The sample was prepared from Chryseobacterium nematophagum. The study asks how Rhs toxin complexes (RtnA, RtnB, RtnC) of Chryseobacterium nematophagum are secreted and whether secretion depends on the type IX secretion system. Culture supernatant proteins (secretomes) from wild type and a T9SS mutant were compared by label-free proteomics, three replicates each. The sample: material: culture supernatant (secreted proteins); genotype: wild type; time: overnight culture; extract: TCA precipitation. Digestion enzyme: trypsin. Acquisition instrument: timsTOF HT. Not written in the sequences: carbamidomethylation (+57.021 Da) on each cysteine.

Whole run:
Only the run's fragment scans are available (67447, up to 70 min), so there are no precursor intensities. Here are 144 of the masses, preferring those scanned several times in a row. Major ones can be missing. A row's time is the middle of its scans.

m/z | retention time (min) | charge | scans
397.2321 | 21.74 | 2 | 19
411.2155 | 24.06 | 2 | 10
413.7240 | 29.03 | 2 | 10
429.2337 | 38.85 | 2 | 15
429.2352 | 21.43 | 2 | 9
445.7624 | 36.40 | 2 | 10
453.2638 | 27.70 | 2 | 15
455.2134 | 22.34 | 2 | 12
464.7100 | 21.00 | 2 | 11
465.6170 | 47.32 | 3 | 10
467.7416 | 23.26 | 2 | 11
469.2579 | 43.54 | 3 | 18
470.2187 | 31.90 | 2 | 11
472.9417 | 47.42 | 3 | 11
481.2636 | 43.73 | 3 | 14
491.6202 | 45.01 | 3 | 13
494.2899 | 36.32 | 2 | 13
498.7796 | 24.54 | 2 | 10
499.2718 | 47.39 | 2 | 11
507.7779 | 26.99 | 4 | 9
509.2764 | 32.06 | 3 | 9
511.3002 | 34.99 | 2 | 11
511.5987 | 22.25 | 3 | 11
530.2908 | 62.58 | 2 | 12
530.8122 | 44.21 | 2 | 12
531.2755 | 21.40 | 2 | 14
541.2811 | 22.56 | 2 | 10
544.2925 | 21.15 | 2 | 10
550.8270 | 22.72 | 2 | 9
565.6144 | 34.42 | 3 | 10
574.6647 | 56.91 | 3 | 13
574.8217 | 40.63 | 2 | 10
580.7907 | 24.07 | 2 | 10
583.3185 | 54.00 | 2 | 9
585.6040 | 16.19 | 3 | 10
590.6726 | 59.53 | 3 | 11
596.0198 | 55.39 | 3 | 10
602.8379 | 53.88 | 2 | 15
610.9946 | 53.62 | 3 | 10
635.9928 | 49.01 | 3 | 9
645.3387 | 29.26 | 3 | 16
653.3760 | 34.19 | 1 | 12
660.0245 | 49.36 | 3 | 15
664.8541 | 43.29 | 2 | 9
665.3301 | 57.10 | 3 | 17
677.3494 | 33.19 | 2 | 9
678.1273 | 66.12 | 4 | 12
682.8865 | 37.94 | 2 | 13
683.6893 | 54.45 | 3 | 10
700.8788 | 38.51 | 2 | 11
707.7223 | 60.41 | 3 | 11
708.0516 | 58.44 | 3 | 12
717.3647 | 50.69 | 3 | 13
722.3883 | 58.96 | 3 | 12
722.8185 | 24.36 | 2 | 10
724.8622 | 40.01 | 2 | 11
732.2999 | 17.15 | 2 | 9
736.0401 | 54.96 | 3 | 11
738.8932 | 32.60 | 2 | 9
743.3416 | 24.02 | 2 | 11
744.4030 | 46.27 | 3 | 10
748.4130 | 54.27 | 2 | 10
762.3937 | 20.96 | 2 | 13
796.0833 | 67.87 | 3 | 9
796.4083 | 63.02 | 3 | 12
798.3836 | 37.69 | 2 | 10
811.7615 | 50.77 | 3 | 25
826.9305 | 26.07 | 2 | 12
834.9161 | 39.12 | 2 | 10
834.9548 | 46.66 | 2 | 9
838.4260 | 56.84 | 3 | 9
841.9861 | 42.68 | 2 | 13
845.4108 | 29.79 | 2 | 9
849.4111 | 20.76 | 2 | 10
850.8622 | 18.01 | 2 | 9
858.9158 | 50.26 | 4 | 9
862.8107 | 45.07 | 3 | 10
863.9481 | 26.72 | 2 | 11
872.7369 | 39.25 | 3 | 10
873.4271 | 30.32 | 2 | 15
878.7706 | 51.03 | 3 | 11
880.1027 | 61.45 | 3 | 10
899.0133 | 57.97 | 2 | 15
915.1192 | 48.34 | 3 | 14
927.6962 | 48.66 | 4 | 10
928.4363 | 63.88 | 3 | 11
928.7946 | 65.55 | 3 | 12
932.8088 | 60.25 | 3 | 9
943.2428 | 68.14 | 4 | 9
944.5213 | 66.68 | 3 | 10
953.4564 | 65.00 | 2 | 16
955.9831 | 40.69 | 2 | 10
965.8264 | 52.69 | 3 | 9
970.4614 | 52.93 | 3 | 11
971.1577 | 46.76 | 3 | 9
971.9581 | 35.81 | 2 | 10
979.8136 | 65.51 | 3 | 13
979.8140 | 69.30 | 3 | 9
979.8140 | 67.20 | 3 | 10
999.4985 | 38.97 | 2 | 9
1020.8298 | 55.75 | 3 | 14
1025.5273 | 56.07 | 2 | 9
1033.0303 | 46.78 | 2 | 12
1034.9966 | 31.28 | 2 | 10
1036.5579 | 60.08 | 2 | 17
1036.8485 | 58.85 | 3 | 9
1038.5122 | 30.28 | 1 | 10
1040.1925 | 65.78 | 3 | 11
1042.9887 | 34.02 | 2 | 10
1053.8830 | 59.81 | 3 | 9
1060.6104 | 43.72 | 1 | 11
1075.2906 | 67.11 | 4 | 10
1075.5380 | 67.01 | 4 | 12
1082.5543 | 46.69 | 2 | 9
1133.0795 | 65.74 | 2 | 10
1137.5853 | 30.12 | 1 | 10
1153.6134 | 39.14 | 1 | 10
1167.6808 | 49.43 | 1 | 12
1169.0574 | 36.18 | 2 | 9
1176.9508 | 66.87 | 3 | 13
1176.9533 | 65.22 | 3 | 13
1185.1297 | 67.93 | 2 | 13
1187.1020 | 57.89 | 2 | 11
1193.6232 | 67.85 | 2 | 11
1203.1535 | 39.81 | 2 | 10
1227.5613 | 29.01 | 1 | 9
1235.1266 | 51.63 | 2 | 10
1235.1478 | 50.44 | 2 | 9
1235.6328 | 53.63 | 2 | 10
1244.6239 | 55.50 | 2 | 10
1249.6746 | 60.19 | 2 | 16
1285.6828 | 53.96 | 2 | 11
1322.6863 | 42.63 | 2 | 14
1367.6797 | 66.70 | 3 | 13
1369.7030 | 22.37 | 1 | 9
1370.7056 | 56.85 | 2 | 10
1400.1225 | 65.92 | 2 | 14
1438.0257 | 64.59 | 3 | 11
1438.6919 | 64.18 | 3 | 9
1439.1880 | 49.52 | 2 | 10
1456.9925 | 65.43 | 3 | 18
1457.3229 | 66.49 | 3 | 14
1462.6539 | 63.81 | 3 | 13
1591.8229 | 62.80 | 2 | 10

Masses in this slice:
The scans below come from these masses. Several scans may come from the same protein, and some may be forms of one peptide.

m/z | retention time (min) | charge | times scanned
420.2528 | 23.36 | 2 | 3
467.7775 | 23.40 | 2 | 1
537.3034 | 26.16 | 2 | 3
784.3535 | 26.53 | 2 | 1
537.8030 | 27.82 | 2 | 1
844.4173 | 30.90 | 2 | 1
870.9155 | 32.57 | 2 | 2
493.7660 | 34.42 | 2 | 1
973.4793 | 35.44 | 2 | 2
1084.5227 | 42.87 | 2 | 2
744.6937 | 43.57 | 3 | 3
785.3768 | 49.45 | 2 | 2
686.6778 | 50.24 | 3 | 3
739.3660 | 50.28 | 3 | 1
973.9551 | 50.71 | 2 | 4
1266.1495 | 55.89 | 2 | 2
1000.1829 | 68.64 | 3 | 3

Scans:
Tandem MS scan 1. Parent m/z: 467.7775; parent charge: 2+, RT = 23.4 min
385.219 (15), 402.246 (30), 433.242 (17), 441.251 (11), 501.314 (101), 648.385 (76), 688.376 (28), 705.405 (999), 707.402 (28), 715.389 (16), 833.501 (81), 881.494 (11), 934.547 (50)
Labelled peaks: 705.41 -> y6 | 501.31 -> y4 | 833.50 -> y7 | 648.39 -> y5 | 934.55 -> precursor | 402.25 -> y3 | 688.38 -> y6-NH3 | 385.22 -> y3-NH3
Peptide: TKGFVINR [moderate]; alternatively TKGFVLNR [very low]

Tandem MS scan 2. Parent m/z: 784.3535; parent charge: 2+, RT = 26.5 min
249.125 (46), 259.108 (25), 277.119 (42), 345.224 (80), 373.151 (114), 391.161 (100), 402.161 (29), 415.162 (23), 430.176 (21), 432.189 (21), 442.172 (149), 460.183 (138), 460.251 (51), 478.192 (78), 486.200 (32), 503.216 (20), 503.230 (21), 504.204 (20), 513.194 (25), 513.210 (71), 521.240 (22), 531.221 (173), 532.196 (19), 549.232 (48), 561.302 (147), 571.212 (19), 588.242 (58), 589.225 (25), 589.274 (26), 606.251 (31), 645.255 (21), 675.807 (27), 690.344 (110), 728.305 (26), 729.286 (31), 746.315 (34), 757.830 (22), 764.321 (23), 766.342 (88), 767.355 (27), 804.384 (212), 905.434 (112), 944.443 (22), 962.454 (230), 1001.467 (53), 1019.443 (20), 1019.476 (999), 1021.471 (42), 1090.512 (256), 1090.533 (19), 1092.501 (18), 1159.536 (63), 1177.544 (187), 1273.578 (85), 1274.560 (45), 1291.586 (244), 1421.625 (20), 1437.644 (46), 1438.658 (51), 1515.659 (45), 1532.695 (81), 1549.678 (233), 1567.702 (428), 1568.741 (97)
Labelled peaks: 1019.48 -> y10 | 1567.70 -> precursor | 1090.51 -> y11 | 1291.59 -> y13 | 962.45 -> y9 | 804.38 -> y7 | 1177.54 -> y12 | 531.22 -> b5-H2O | 561.30 -> y5 | 460.18 -> b4-H2O | 373.15 -> b3-H2O | 905.43 -> y8 | 690.34 -> y6 | 391.16 -> b3 | 1273.58 -> y13-H2O | 345.22 -> y3 | 478.19 -> b4 | 1159.54 -> y12-H2O | 588.24 -> b6-H2O | 1001.47 -> y10-H2O | 1438.66 -> y14 | 460.25 -> y4 | 549.23 -> b5 | 249.13 -> a2 | 1274.56 -> y13-NH3 | 277.12 -> b2 | 746.32 -> b8-H2O | 606.25 -> b6 | 402.16 -> internal-GTNE | 589.27 -> y12(2+) | 589.23 -> b6-NH3 | 259.11 -> b2-H2O | 764.32 -> b8 | 944.44 -> y9-H2O | 1421.63 -> y14-NH3
Peptide: EFNSAGGTNETDGLR [very high]

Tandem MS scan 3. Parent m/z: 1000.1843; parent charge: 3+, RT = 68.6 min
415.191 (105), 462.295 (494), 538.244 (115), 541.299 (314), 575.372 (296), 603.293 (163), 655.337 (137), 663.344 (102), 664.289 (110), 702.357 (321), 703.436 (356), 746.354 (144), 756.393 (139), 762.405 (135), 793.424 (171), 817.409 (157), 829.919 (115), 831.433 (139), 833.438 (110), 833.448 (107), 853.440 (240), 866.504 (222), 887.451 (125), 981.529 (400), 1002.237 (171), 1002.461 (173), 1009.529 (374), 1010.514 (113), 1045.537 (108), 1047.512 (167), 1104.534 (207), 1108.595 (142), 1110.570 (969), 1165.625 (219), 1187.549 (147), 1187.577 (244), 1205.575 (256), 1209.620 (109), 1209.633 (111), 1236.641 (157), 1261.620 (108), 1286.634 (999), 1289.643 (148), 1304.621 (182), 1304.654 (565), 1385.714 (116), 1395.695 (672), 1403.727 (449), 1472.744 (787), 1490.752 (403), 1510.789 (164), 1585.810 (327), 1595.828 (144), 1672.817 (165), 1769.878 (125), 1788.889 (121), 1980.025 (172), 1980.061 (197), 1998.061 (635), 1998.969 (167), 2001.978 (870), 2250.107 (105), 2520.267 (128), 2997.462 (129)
Labelled peaks: 1286.63 -> b14-H2O | 1110.57 -> y9 | 1472.74 -> b16-H2O | 1395.70 -> y12 | 1304.65 -> b14 | 462.30 -> y4 | 1403.73 -> b15 | 1490.75 -> b16 | 981.53 -> y8 | 703.44 -> y6 | 1585.81 -> b17-H2O | 541.30 -> b6 | 575.37 -> y5 | 1205.58 -> b13 | 1187.58 -> b13-H2O | 866.50 -> y7 | 1104.53 -> b12 | 1047.51 -> b11 | 1595.83 -> y14 | 756.39 -> b8 | 655.34 -> b7 | 1385.71 -> b15-H2O | 1209.63 -> y10
Peptide: AIADGLNTGAYGTVVSLGEVEDYQLTITK [very high]
Another precursor seems to contribute: LLVSEGYAGVGVYNLSTGAK (2+, m/z 999.53): 762.41 -> b7 | 833.44 -> b8 | 853.44 -> y8 | 1009.53 -> y10 | 1108.60 -> y11 | 1165.63 -> y12 | 1672.82 -> y17

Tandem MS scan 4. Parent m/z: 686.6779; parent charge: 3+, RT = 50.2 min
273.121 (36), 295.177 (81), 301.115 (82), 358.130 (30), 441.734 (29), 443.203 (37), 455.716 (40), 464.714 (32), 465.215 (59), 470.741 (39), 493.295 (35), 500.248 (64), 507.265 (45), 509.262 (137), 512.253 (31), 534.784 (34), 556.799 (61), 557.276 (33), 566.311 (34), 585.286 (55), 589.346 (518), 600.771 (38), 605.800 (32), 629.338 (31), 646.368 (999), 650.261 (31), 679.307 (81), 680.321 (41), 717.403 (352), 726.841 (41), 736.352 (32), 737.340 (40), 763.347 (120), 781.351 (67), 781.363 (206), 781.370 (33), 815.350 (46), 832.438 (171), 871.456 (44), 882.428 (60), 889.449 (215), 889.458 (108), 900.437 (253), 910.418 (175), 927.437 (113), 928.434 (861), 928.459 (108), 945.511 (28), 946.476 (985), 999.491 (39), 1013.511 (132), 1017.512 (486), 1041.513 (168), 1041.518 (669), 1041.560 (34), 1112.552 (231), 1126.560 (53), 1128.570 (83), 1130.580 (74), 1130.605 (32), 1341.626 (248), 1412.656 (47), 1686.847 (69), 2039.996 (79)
Labelled peaks: 646.37 -> y6 | 946.48 -> y10 | 928.43 -> b8 | 589.35 -> y5 | 1017.51 -> y11 | 717.40 -> y7 | 900.44 -> a8 | 1341.63 -> b13 | 1112.55 -> b10 | 889.45 -> y9 | 781.36 -> b7 | 910.42 -> b8-H2O | 832.44 -> y8 | 1041.51 -> b9 | 509.26 -> y11(2+) | 763.35 -> b7-H2O | 928.46 -> y10-H2O | 301.12 -> internal-AGGD | 295.18 -> y5(2+) | 500.25 -> y11-H2O(2+) | 556.80 -> y12-H2O(2+) | 585.29 -> b11(2+) | 1412.66 -> b14 | 871.46 -> y9-H2O | 680.32 -> b6 | 455.72 -> b8-H2O(2+) | 999.49 -> y11-H2O | 464.71 -> b8(2+) | 1130.61 -> y12 | 629.34 -> y6-NH3 | 512.25 -> b9-H2O(2+)
Peptide: LAHGWDTFLAGGDAGPGFIR [very high]

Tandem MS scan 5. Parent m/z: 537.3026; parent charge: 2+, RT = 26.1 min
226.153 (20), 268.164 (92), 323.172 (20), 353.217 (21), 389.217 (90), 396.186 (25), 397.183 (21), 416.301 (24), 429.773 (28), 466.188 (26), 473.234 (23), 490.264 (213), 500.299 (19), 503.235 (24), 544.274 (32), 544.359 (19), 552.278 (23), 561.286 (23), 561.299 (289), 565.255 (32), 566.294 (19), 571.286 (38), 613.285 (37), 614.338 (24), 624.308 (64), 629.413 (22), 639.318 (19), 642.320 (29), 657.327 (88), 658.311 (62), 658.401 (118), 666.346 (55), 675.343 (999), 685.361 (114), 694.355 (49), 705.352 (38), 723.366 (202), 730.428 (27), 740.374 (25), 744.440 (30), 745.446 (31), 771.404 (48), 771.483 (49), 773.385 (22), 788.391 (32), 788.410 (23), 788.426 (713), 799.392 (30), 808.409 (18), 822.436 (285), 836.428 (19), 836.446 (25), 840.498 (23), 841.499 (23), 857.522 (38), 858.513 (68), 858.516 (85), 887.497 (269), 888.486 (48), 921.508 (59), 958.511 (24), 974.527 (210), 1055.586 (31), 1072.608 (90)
Labelled peaks: 675.34 -> y7 | 788.43 -> y8 | 561.30 -> y6 | 887.50 -> y9 | 490.26 -> y5 | 974.53 -> y10 | 268.16 -> b3-H2O | 389.22 -> y4 | 657.33 -> y7-H2O | 658.31 -> y7-NH3 | 771.40 -> y8-NH3 | 544.27 -> y6-NH3 | 473.23 -> y5-NH3
Peptide: VSVLNATGNAK [very high]

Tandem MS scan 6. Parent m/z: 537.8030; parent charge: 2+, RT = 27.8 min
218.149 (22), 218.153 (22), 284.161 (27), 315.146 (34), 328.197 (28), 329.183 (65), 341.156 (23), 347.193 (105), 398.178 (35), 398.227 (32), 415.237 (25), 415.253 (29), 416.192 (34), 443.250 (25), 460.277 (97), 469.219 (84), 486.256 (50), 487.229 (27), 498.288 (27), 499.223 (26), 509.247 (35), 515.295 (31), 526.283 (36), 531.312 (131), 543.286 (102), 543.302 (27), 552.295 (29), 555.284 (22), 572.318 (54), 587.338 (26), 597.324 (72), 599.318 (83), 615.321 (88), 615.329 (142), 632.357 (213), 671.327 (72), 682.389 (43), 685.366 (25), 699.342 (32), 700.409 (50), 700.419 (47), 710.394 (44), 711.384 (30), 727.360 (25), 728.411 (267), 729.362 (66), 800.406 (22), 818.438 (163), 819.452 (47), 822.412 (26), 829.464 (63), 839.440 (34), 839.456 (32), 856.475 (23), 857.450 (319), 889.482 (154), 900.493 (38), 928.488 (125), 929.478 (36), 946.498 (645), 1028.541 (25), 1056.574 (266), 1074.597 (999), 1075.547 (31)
Labelled peaks: 1074.60 -> precursor | 946.50 -> y9 | 857.45 -> b8 | 728.41 -> b7 | 632.36 -> y6 | 818.44 -> y7 | 889.48 -> y8 | 615.33 -> y6-NH3 | 531.31 -> y5 | 928.49 -> b9 | 347.19 -> y3 | 460.28 -> y4 | 615.32 -> b6 | 597.32 -> b6-H2O | 329.18 -> y3-H2O | 700.41 -> a7 | 710.39 -> b7-H2O | 900.49 -> a9 | 526.28 -> b5-H2O | 929.48 -> y9-NH3 | 416.19 -> internal-GAWT | 315.15 -> internal-GAW | 839.44 -> b8-H2O | 711.38 -> b7-NH3 | 443.25 -> y4-NH3 | 218.15 -> y2
Peptide: KGAWTALEAK [very high]

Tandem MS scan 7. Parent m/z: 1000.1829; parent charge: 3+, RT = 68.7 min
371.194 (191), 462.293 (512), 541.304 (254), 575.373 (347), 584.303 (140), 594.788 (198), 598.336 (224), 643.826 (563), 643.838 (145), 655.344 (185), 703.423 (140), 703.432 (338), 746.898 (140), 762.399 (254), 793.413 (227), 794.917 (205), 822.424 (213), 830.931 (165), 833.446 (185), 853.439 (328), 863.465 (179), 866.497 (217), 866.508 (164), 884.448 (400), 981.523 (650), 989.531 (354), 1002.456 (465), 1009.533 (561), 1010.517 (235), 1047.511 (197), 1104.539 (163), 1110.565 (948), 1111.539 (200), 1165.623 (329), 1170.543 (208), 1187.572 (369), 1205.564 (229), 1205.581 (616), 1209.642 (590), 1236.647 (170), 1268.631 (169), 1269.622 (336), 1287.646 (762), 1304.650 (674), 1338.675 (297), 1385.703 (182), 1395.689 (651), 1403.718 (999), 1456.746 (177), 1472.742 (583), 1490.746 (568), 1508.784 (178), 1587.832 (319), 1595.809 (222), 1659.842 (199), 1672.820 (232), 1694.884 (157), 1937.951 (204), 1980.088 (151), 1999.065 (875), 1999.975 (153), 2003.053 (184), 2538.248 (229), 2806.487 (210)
The same precursor as scan 3 and at about the same time. Recurring here: scan 3's y5, y6, y7, y8, y9, y10, y12 and y14.
Labelled peaks: 1403.72 -> b15 | 1110.57 -> y9 | 1304.65 -> b14 | 1395.69 -> y12 | 981.52 -> y8 | 1205.58 -> b13 | 1209.64 -> y10 | 1472.74 -> b16-H2O | 1490.75 -> b16 | 462.29 -> y4 | 884.45 -> b10 | 1187.57 -> b13-H2O | 575.37 -> y5 | 703.43 -> y6 | 1338.68 -> y11 | 541.30 -> b6 | 1595.81 -> y14 | 866.50 -> y7 | 1047.51 -> b11 | 371.19 -> b4 | 655.34 -> b7 | 1385.70 -> b15-H2O | 1508.78 -> y13 | 1104.54 -> b12 | 1694.88 -> y15 | 1999.98 -> b21-H2O
Peptide: AIADGLNTGAYGTVVSLGEVEDYQLTITK [very high]
Another precursor seems to contribute: LLVSEGYAGVGVYNLSTGAK (2+, m/z 999.53): 762.40 -> b7 | 833.45 -> b8 | 853.44 -> y8 | 989.53 -> b10 | 1009.53 -> y10 | 1165.62 -> y12 | 1456.75 -> y15 | 1672.82 -> y17

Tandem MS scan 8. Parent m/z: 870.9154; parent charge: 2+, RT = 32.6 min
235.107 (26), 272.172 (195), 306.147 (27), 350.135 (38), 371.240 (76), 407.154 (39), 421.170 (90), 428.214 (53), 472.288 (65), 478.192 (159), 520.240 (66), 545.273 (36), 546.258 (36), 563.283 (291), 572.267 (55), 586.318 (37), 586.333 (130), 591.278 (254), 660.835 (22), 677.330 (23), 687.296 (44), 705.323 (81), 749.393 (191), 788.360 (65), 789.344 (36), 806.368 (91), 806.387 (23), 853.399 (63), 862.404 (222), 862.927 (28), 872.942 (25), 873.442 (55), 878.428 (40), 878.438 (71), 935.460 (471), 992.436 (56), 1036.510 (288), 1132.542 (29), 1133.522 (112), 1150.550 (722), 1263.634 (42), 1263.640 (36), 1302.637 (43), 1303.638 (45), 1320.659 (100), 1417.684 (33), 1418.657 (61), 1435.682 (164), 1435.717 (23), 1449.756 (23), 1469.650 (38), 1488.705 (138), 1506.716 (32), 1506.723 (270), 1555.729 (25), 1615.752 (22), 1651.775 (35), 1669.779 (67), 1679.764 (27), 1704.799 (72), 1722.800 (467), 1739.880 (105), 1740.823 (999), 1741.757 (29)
Labelled peaks: 1740.82 -> precursor | 1150.55 -> y10 | 935.46 -> y8 | 563.28 -> a6 | 1036.51 -> y9 | 591.28 -> b6 | 862.40 -> precursor-NH3(2+) | 272.17 -> y2 | 749.39 -> y6 | 1435.68 -> y13 | 478.19 -> b5 | 1488.71 -> y14-H2O | 586.33 -> y5 | 1133.52 -> y10-NH3 | 1320.66 -> y12 | 806.37 -> b8 | 421.17 -> b4 | 705.32 -> b7 | 371.24 -> y3 | 878.44 -> y7 | 1669.78 -> y15 | 788.36 -> b8-H2O | 472.29 -> y4 | 1418.66 -> y13-NH3 | 992.44 -> b10 | 1303.64 -> y12-NH3 | 1302.64 -> y12-H2O | 1263.63 -> y11 | 407.15 -> internal-EYN | 350.14 -> internal-YAD | 1469.65 -> b14 | 789.34 -> b8-NH3 | 1651.78 -> y15-H2O | 1417.68 -> y13-H2O | 1506.72 -> y14 | 1132.54 -> y10-H2O | 306.15 -> b3 | 235.11 -> b2 | 677.33 -> a7 | 660.84 -> y12(2+)
Peptide: AYADGINTGEYNTVPR [very high]

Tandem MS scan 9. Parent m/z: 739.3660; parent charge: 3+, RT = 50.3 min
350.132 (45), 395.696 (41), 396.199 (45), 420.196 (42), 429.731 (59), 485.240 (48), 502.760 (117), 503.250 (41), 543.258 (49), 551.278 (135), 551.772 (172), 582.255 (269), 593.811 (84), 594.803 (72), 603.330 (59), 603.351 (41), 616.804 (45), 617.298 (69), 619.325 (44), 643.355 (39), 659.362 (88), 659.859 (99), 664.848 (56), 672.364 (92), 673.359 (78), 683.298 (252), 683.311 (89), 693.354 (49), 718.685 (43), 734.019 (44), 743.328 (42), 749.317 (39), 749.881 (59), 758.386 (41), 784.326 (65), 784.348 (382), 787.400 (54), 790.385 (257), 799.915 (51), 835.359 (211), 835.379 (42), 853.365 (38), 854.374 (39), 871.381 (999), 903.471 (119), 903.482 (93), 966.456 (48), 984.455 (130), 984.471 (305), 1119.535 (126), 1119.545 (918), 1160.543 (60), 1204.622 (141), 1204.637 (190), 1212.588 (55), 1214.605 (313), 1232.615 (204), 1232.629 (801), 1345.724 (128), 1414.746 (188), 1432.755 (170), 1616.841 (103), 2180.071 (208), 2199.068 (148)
Labelled peaks: 871.38 -> y7 | 1119.55 -> b10 | 1232.63 -> b11 | 784.35 -> y6 | 1214.61 -> b11-H2O | 582.26 -> y4 | 790.39 -> b7 | 683.30 -> y5 | 1204.64 -> a11 | 1414.75 -> b13-H2O | 551.77 -> b10-NH3(2+) | 1432.76 -> b13 | 551.28 -> b10-H2O(2+) | 984.46 -> y8 | 1345.72 -> b12 | 903.47 -> b8 | 502.76 -> b9(2+) | 1616.84 -> b15-H2O | 673.36 -> b12(2+) | 664.85 -> b12-NH3(2+) | 1212.59 -> y10 | 966.46 -> y8-H2O | 619.33 -> b5 | 395.70 -> b7(2+) | 758.39 -> b14-H2O(2+) | 854.37 -> y7-H2O iso1 | 853.37 -> y7-H2O
Peptide: LRFSDGNLTDLLSTTYDER [very high]

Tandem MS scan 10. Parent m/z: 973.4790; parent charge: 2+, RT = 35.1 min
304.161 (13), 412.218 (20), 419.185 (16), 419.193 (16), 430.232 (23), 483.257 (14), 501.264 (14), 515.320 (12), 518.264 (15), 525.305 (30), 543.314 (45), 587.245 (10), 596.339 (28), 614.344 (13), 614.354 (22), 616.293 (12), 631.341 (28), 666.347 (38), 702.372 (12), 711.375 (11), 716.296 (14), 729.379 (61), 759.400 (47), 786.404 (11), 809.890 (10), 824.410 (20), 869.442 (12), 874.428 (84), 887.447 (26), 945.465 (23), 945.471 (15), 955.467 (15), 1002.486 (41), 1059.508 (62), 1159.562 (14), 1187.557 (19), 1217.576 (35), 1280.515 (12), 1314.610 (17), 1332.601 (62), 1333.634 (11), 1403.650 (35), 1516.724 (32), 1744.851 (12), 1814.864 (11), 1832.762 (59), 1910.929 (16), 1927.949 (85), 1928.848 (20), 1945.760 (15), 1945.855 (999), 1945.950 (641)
Labelled peaks: 1945.95 -> precursor | 874.43 -> y8 | 1332.60 -> y14 | 1059.51 -> y11 | 729.38 -> b8 | 759.40 -> y7 | 543.31 -> b6 | 1002.49 -> y10 | 1217.58 -> y13 | 1403.65 -> y15 | 1516.72 -> y16 | 525.31 -> b6-H2O | 631.34 -> y5 | 596.34 -> b7-H2O | 887.45 -> b10 | 945.47 -> y9 | 430.23 -> b5 | 614.35 -> b7 | 412.22 -> b5-H2O | 1187.56 -> b14 | 419.19 -> y3 | 1159.56 -> a14 | 304.16 -> y2 | 702.37 -> y6 | 515.32 -> a6 | 869.44 -> b10-H2O | 711.38 -> b8-H2O | 786.40 -> b9 | 1814.86 -> y20-H2O
Peptide: ISGATLADGTGGAN[Deamidated]GALVDER [very high]

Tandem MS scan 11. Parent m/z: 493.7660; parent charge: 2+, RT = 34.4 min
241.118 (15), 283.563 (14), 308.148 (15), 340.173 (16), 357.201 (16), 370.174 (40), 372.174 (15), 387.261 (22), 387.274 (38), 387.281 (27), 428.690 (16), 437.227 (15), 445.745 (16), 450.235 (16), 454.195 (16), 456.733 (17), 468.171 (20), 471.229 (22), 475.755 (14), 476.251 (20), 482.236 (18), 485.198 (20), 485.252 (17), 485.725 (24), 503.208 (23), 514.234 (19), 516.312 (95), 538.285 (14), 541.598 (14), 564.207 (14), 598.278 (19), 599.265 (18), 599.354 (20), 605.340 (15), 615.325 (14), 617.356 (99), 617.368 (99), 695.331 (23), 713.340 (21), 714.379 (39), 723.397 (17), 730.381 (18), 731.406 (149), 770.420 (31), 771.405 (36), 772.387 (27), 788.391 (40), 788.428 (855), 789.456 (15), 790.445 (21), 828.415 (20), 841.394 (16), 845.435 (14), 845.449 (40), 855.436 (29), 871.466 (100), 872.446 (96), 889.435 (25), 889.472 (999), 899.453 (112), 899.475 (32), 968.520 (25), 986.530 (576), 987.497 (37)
Labelled peaks: 889.47 -> y8 | 788.43 -> y7 | 986.53 -> precursor | 731.41 -> y6 | 871.47 -> y8-H2O | 617.36 -> y5 | 872.45 -> y8-NH3 | 516.31 -> y4 | 370.17 -> b4 | 714.38 -> y6-NH3 | 387.27 -> y3 | 771.41 -> y7-NH3 | 770.42 -> y7-H2O | 695.33 -> b7-H2O | 471.23 -> b5 | 713.34 -> b7 | 599.35 -> y5-H2O | 485.25 -> precursor-NH3(2+) | 357.20 -> y6-H2O(2+) | 454.20 -> b5-NH3
Peptide: PTGNTEIVR [very high]

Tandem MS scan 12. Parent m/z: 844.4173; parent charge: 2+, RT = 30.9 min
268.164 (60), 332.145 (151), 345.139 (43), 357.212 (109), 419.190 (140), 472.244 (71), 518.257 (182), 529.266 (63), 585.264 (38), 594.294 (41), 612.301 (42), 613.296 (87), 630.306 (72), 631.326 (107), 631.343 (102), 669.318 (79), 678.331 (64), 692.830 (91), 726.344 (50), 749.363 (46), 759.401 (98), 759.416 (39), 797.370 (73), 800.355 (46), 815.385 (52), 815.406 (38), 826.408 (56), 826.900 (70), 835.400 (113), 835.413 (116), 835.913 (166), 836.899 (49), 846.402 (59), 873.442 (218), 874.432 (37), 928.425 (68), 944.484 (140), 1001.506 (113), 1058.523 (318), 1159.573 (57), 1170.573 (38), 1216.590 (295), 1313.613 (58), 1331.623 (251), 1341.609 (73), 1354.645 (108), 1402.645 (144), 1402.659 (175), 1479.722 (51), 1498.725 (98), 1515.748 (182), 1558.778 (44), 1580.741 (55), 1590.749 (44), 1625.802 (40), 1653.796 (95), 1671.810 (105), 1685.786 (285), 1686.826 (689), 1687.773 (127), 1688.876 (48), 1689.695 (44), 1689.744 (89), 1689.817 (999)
Against scan 10, the neutral mass is about 258.12 Da lighter. The peaks in common include that scan's y3, y5 and y7.
Labelled peaks: 1058.52 -> y11 | 1216.59 -> y13 | 1331.62 -> y14 | 873.44 -> y8 | 518.26 -> y4 | 1515.75 -> y16 | 1402.66 -> y15 | 835.91 -> precursor-NH3(2+) | 944.48 -> y9 | 419.19 -> y3 | 835.41 -> precursor-H2O(2+) | 1001.51 -> y10 | 357.21 -> b4 | 631.34 -> y5 | 1498.73 -> y16-NH3 | 759.40 -> y7 | 692.83 -> y15-H2O(2+) | 669.32 -> b8-H2O | 797.37 -> b10-H2O | 630.31 -> b7 | 472.24 -> b5 | 529.27 -> b6 | 268.16 -> b3-H2O | 1313.61 -> y14-H2O | 1159.57 -> y12 | 815.39 -> b10 | 726.34 -> b9-H2O | 749.36 -> y16-H2O(2+) | 345.14 -> internal-ADGT | 612.30 -> b7-H2O | 1170.57 -> b14
Peptide: ATLADGTGGANGALVDER [very high]

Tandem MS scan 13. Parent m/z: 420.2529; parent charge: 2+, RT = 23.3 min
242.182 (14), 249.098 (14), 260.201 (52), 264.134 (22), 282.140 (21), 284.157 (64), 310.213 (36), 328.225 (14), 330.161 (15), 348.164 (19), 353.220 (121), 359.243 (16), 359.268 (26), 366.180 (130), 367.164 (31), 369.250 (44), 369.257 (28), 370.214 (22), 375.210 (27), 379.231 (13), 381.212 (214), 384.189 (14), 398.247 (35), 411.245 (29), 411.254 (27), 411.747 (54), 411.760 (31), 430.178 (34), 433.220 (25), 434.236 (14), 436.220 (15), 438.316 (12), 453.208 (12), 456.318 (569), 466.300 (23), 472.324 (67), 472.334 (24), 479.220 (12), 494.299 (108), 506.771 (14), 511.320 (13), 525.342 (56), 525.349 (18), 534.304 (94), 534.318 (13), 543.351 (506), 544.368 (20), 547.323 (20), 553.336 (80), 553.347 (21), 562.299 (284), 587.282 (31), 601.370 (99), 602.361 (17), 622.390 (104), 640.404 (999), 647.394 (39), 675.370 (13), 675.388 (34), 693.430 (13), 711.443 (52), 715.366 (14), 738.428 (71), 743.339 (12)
Labelled peaks: 640.40 -> y6 | 456.32 -> y4 | 543.35 -> y5 | 562.30 -> b6-H2O | 381.21 -> internal-PSPV | 366.18 -> b4-H2O | 494.30 -> internal-PSPVL | 622.39 -> y6-H2O | 525.34 -> y5-H2O | 260.20 -> y2 | 711.44 -> y7 | 310.21 -> internal-PVL | 675.39 -> b7-H2O | 367.16 -> b4-NH3 | 411.25 -> precursor-H2O(2+) | 359.27 -> y3 | 384.19 -> b4 | 693.43 -> y7-H2O
Peptide: QAPSPVLK [very high]
Another precursor seems to contribute: TKYEHELALR (3+, m/z 420.56): 359.24 -> y3 | 472.32 -> y4 | 601.37 -> y5 | 738.43 -> y6

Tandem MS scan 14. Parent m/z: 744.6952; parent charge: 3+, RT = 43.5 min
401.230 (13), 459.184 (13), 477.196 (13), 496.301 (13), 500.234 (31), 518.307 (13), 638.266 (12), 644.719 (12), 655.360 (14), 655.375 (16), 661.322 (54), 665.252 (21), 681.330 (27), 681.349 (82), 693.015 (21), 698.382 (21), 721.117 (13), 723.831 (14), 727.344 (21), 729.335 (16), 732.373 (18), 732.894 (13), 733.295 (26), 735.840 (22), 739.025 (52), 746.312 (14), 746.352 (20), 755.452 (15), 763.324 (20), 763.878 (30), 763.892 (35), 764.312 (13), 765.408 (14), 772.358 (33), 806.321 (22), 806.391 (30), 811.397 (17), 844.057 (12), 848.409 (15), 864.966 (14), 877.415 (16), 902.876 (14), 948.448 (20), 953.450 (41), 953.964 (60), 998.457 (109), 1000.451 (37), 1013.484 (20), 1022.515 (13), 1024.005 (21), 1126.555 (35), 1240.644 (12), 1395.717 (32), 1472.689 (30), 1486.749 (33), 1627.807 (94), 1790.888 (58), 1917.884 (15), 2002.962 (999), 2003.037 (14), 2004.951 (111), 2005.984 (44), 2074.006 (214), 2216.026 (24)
Labelled peaks: 2002.96 -> y17 | 2074.01 -> y18 | 998.46 -> y8 | 1627.81 -> y14 | 1790.89 -> y15 | 739.03 -> precursor-NH3(3+) | 953.45 -> y16(2+) | 1126.56 -> y9 | 763.89 -> y13(2+) | 772.36 -> y6 | 1395.72 -> y12 | 477.20 -> internal-PDYT
Peptide: GTAPDYTMGVIKPESYEAFR [very high]

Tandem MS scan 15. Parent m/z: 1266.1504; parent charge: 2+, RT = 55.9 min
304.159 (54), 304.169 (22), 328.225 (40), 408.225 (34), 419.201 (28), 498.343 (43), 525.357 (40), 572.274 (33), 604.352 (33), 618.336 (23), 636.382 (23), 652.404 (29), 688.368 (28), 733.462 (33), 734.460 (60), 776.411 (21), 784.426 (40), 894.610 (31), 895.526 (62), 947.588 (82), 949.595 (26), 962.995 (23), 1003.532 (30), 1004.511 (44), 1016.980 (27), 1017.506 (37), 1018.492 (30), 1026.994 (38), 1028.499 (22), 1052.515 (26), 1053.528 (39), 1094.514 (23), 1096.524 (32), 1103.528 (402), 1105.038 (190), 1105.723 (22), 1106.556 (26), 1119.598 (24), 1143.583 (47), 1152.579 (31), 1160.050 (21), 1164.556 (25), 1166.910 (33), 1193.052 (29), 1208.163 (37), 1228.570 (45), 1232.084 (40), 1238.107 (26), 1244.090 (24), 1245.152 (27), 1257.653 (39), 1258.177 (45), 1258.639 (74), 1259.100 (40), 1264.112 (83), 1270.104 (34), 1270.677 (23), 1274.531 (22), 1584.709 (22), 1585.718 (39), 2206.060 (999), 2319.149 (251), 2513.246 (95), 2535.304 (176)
Labelled peaks: 2206.06 -> y22 | 1103.53 -> y22(2+) | 2319.15 -> y23 | 947.59 -> b10 | 304.16 -> y2 | 1585.72 -> y15 iso1 | 1257.65 -> precursor-NH3(2+) | 1017.51 -> y20-H2O(2+) | 408.23 -> internal-PGPGV | 733.46 -> b8 | 688.37 -> y6 | 1094.51 -> y22-H2O(2+) | 1584.71 -> y15
Peptide: LVLPGPGVTISDFTSGTNSAVVDER [high]

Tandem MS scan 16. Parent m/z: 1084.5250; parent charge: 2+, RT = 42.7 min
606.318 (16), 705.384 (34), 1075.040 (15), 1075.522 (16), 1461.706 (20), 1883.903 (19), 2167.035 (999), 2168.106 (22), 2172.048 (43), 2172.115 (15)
Labelled peaks: 1883.90 -> y18 | 1075.52 -> precursor-H2O(2+)
Peptide: HFPSPALYLGSNYTDAESAK [low]

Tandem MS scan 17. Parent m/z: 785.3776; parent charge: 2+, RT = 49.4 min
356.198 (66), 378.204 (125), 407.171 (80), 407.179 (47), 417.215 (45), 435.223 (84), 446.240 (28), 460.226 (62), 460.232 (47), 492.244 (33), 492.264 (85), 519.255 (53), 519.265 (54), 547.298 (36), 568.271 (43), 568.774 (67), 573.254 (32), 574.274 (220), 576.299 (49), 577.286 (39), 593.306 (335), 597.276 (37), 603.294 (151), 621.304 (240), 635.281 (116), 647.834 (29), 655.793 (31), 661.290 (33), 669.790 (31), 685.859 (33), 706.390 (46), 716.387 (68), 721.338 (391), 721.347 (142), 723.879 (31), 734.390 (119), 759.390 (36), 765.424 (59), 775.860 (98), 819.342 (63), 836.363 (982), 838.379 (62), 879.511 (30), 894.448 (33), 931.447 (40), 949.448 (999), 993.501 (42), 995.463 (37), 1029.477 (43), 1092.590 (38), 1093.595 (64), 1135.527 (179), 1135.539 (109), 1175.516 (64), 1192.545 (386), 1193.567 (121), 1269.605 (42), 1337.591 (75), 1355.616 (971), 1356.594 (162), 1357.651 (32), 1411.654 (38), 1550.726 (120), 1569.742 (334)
Labelled peaks: 949.45 -> y8 | 836.36 -> y7 | 1355.62 -> y11 | 721.34 -> y6 | 1192.55 -> y10 | 593.31 -> a5 | 1569.74 -> precursor | 621.30 -> b5 | 574.27 -> y5 | 1135.53 -> y9 | 603.29 -> b5-H2O | 378.20 -> b3 | 734.39 -> b6 | 435.22 -> b4 | 407.17 -> internal-YGW | 1337.59 -> y11-H2O | 716.39 -> b6-H2O | 1175.52 -> y10-NH3 | 819.34 -> y7-NH3 | 460.23 -> y4 | 706.39 -> a6 | 417.22 -> b4-H2O | 568.27 -> y9(2+) | 931.45 -> y8-H2O | 669.79 -> y11-NH3(2+)
Peptide: TLYGWIDFNNNGR [very high]

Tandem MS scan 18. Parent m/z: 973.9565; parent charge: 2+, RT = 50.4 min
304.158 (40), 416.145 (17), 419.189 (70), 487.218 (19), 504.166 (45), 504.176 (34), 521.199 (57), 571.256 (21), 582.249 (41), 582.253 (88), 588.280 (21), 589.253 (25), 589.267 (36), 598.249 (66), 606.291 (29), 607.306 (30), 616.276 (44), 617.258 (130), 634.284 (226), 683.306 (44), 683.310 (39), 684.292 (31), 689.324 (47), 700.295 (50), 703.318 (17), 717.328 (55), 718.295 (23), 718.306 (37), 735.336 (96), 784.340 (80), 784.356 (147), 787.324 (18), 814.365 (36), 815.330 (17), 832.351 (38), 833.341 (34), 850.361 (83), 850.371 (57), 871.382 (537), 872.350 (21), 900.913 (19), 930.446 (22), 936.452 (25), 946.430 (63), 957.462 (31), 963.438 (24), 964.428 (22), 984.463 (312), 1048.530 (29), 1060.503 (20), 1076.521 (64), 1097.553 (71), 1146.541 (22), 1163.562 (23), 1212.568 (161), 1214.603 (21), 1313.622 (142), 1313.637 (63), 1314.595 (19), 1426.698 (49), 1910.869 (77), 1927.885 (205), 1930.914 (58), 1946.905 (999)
Compared with scan 9, this peptide measures about 269.18 Da lighter. The peaks in common include that scan's y4, y5, y6, y7, y8 and y10. Moved by the same mass: that scan's b7 to 521.20 (b5 here), b8 to 634.28 (b6 here), b10 to 850.36 (b8 here), b11 to 963.44 (b9 here), b13 to 1163.56 (b11 here).
Labelled peaks: 1946.91 -> precursor | 871.38 -> y7 | 984.46 -> y8 | 634.28 -> b6 | 1212.57 -> y10 | 1313.62 -> y11 | 617.26 -> b6-NH3 | 735.34 -> b7 | 582.25 -> y4 | 850.36 -> b8 | 784.34 -> y6 | 1097.55 -> y9 | 419.19 -> y3 | 1076.52 -> b10 | 946.43 -> b9-NH3 | 521.20 -> b5 | 717.33 -> b7-H2O | 1426.70 -> y12 | 616.28 -> b6-H2O | 683.31 -> y5 | 304.16 -> y2 | 832.35 -> b8-H2O | 718.31 -> b7-NH3 | 504.18 -> b5-NH3 | 833.34 -> b8-NH3 | 1048.53 -> a10 | 606.29 -> a6 | 963.44 -> b9 | 1163.56 -> b11 | 1146.54 -> b11-NH3
Peptide: FSDGNLTDLLSTTYDER [very high]

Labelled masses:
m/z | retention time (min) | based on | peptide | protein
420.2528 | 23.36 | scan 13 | QAPSPVLK | GEVED domain-containing protein (A0A3M7L7G9)
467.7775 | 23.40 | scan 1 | TKGFVINR (I or L uncertain) | GEVED domain-containing protein (A0A3M7L7G9)
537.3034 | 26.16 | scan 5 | VSVLNATGNAK | GEVED domain-containing protein (A0A3M7L7G9)
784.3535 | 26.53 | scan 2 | EFNSAGGTNETDGLR | GEVED domain-containing protein (A0A3M7L7G9)
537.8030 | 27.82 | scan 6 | KGAWTALEAK | GEVED domain-containing protein (A0A3M7L7G9)
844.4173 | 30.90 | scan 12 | ATLADGTGGANGALVDER | GEVED domain-containing protein (A0A3M7L7G9)
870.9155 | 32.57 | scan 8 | AYADGINTGEYNTVPR | GEVED domain-containing protein (A0A3M7L7G9)
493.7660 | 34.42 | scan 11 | PTGNTEIVR | GEVED domain-containing protein (A0A3M7L7G9)
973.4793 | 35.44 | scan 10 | ISGATLADGTGGAN[Deamidated]GALVDER | GEVED domain-containing protein (A0A3M7L7G9)
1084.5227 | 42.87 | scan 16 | HFPSPALYLGSNYTDAESAK (uncertain) | GEVED domain-containing protein (A0A3M7L7G9), if the peptide is right
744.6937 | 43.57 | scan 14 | GTAPDYTMGVIKPESYEAFR | GEVED domain-containing protein (A0A3M7L7G9)
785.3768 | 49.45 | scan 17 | TLYGWIDFNNNGR | GEVED domain-containing protein (A0A3M7L7G9)
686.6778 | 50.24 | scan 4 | LAHGWDTFLAGGDAGPGFIR | GEVED domain-containing protein (A0A3M7L7G9)
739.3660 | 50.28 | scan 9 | LRFSDGNLTDLLSTTYDER | GEVED domain-containing protein (A0A3M7L7G9)
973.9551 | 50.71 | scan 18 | FSDGNLTDLLSTTYDER | GEVED domain-containing protein (A0A3M7L7G9)
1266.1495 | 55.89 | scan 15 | LVLPGPGVTISDFTSGTNSAVVDER | GEVED domain-containing protein (A0A3M7L7G9)
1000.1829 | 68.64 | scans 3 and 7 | AIADGLNTGAYGTVVSLGEVEDYQLTITK | GEVED domain-containing protein (A0A3M7L7G9)

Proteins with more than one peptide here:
- Scans 1, 2, 3, 4, 5, 6, 7, 8, 9, 10, 11, 12, 13, 14, 15, 17 and 18: 16 peptides of GEVED domain-containing protein (D1632_14010, A0A3M7L7G9). These scans cover residues 598-651, 862-869, 918-941, 1180-1200, 1376-1410, 1428-1442, 1564-1612 and 1893-1910 of its 1961 residues. Scan 16 may belong here too.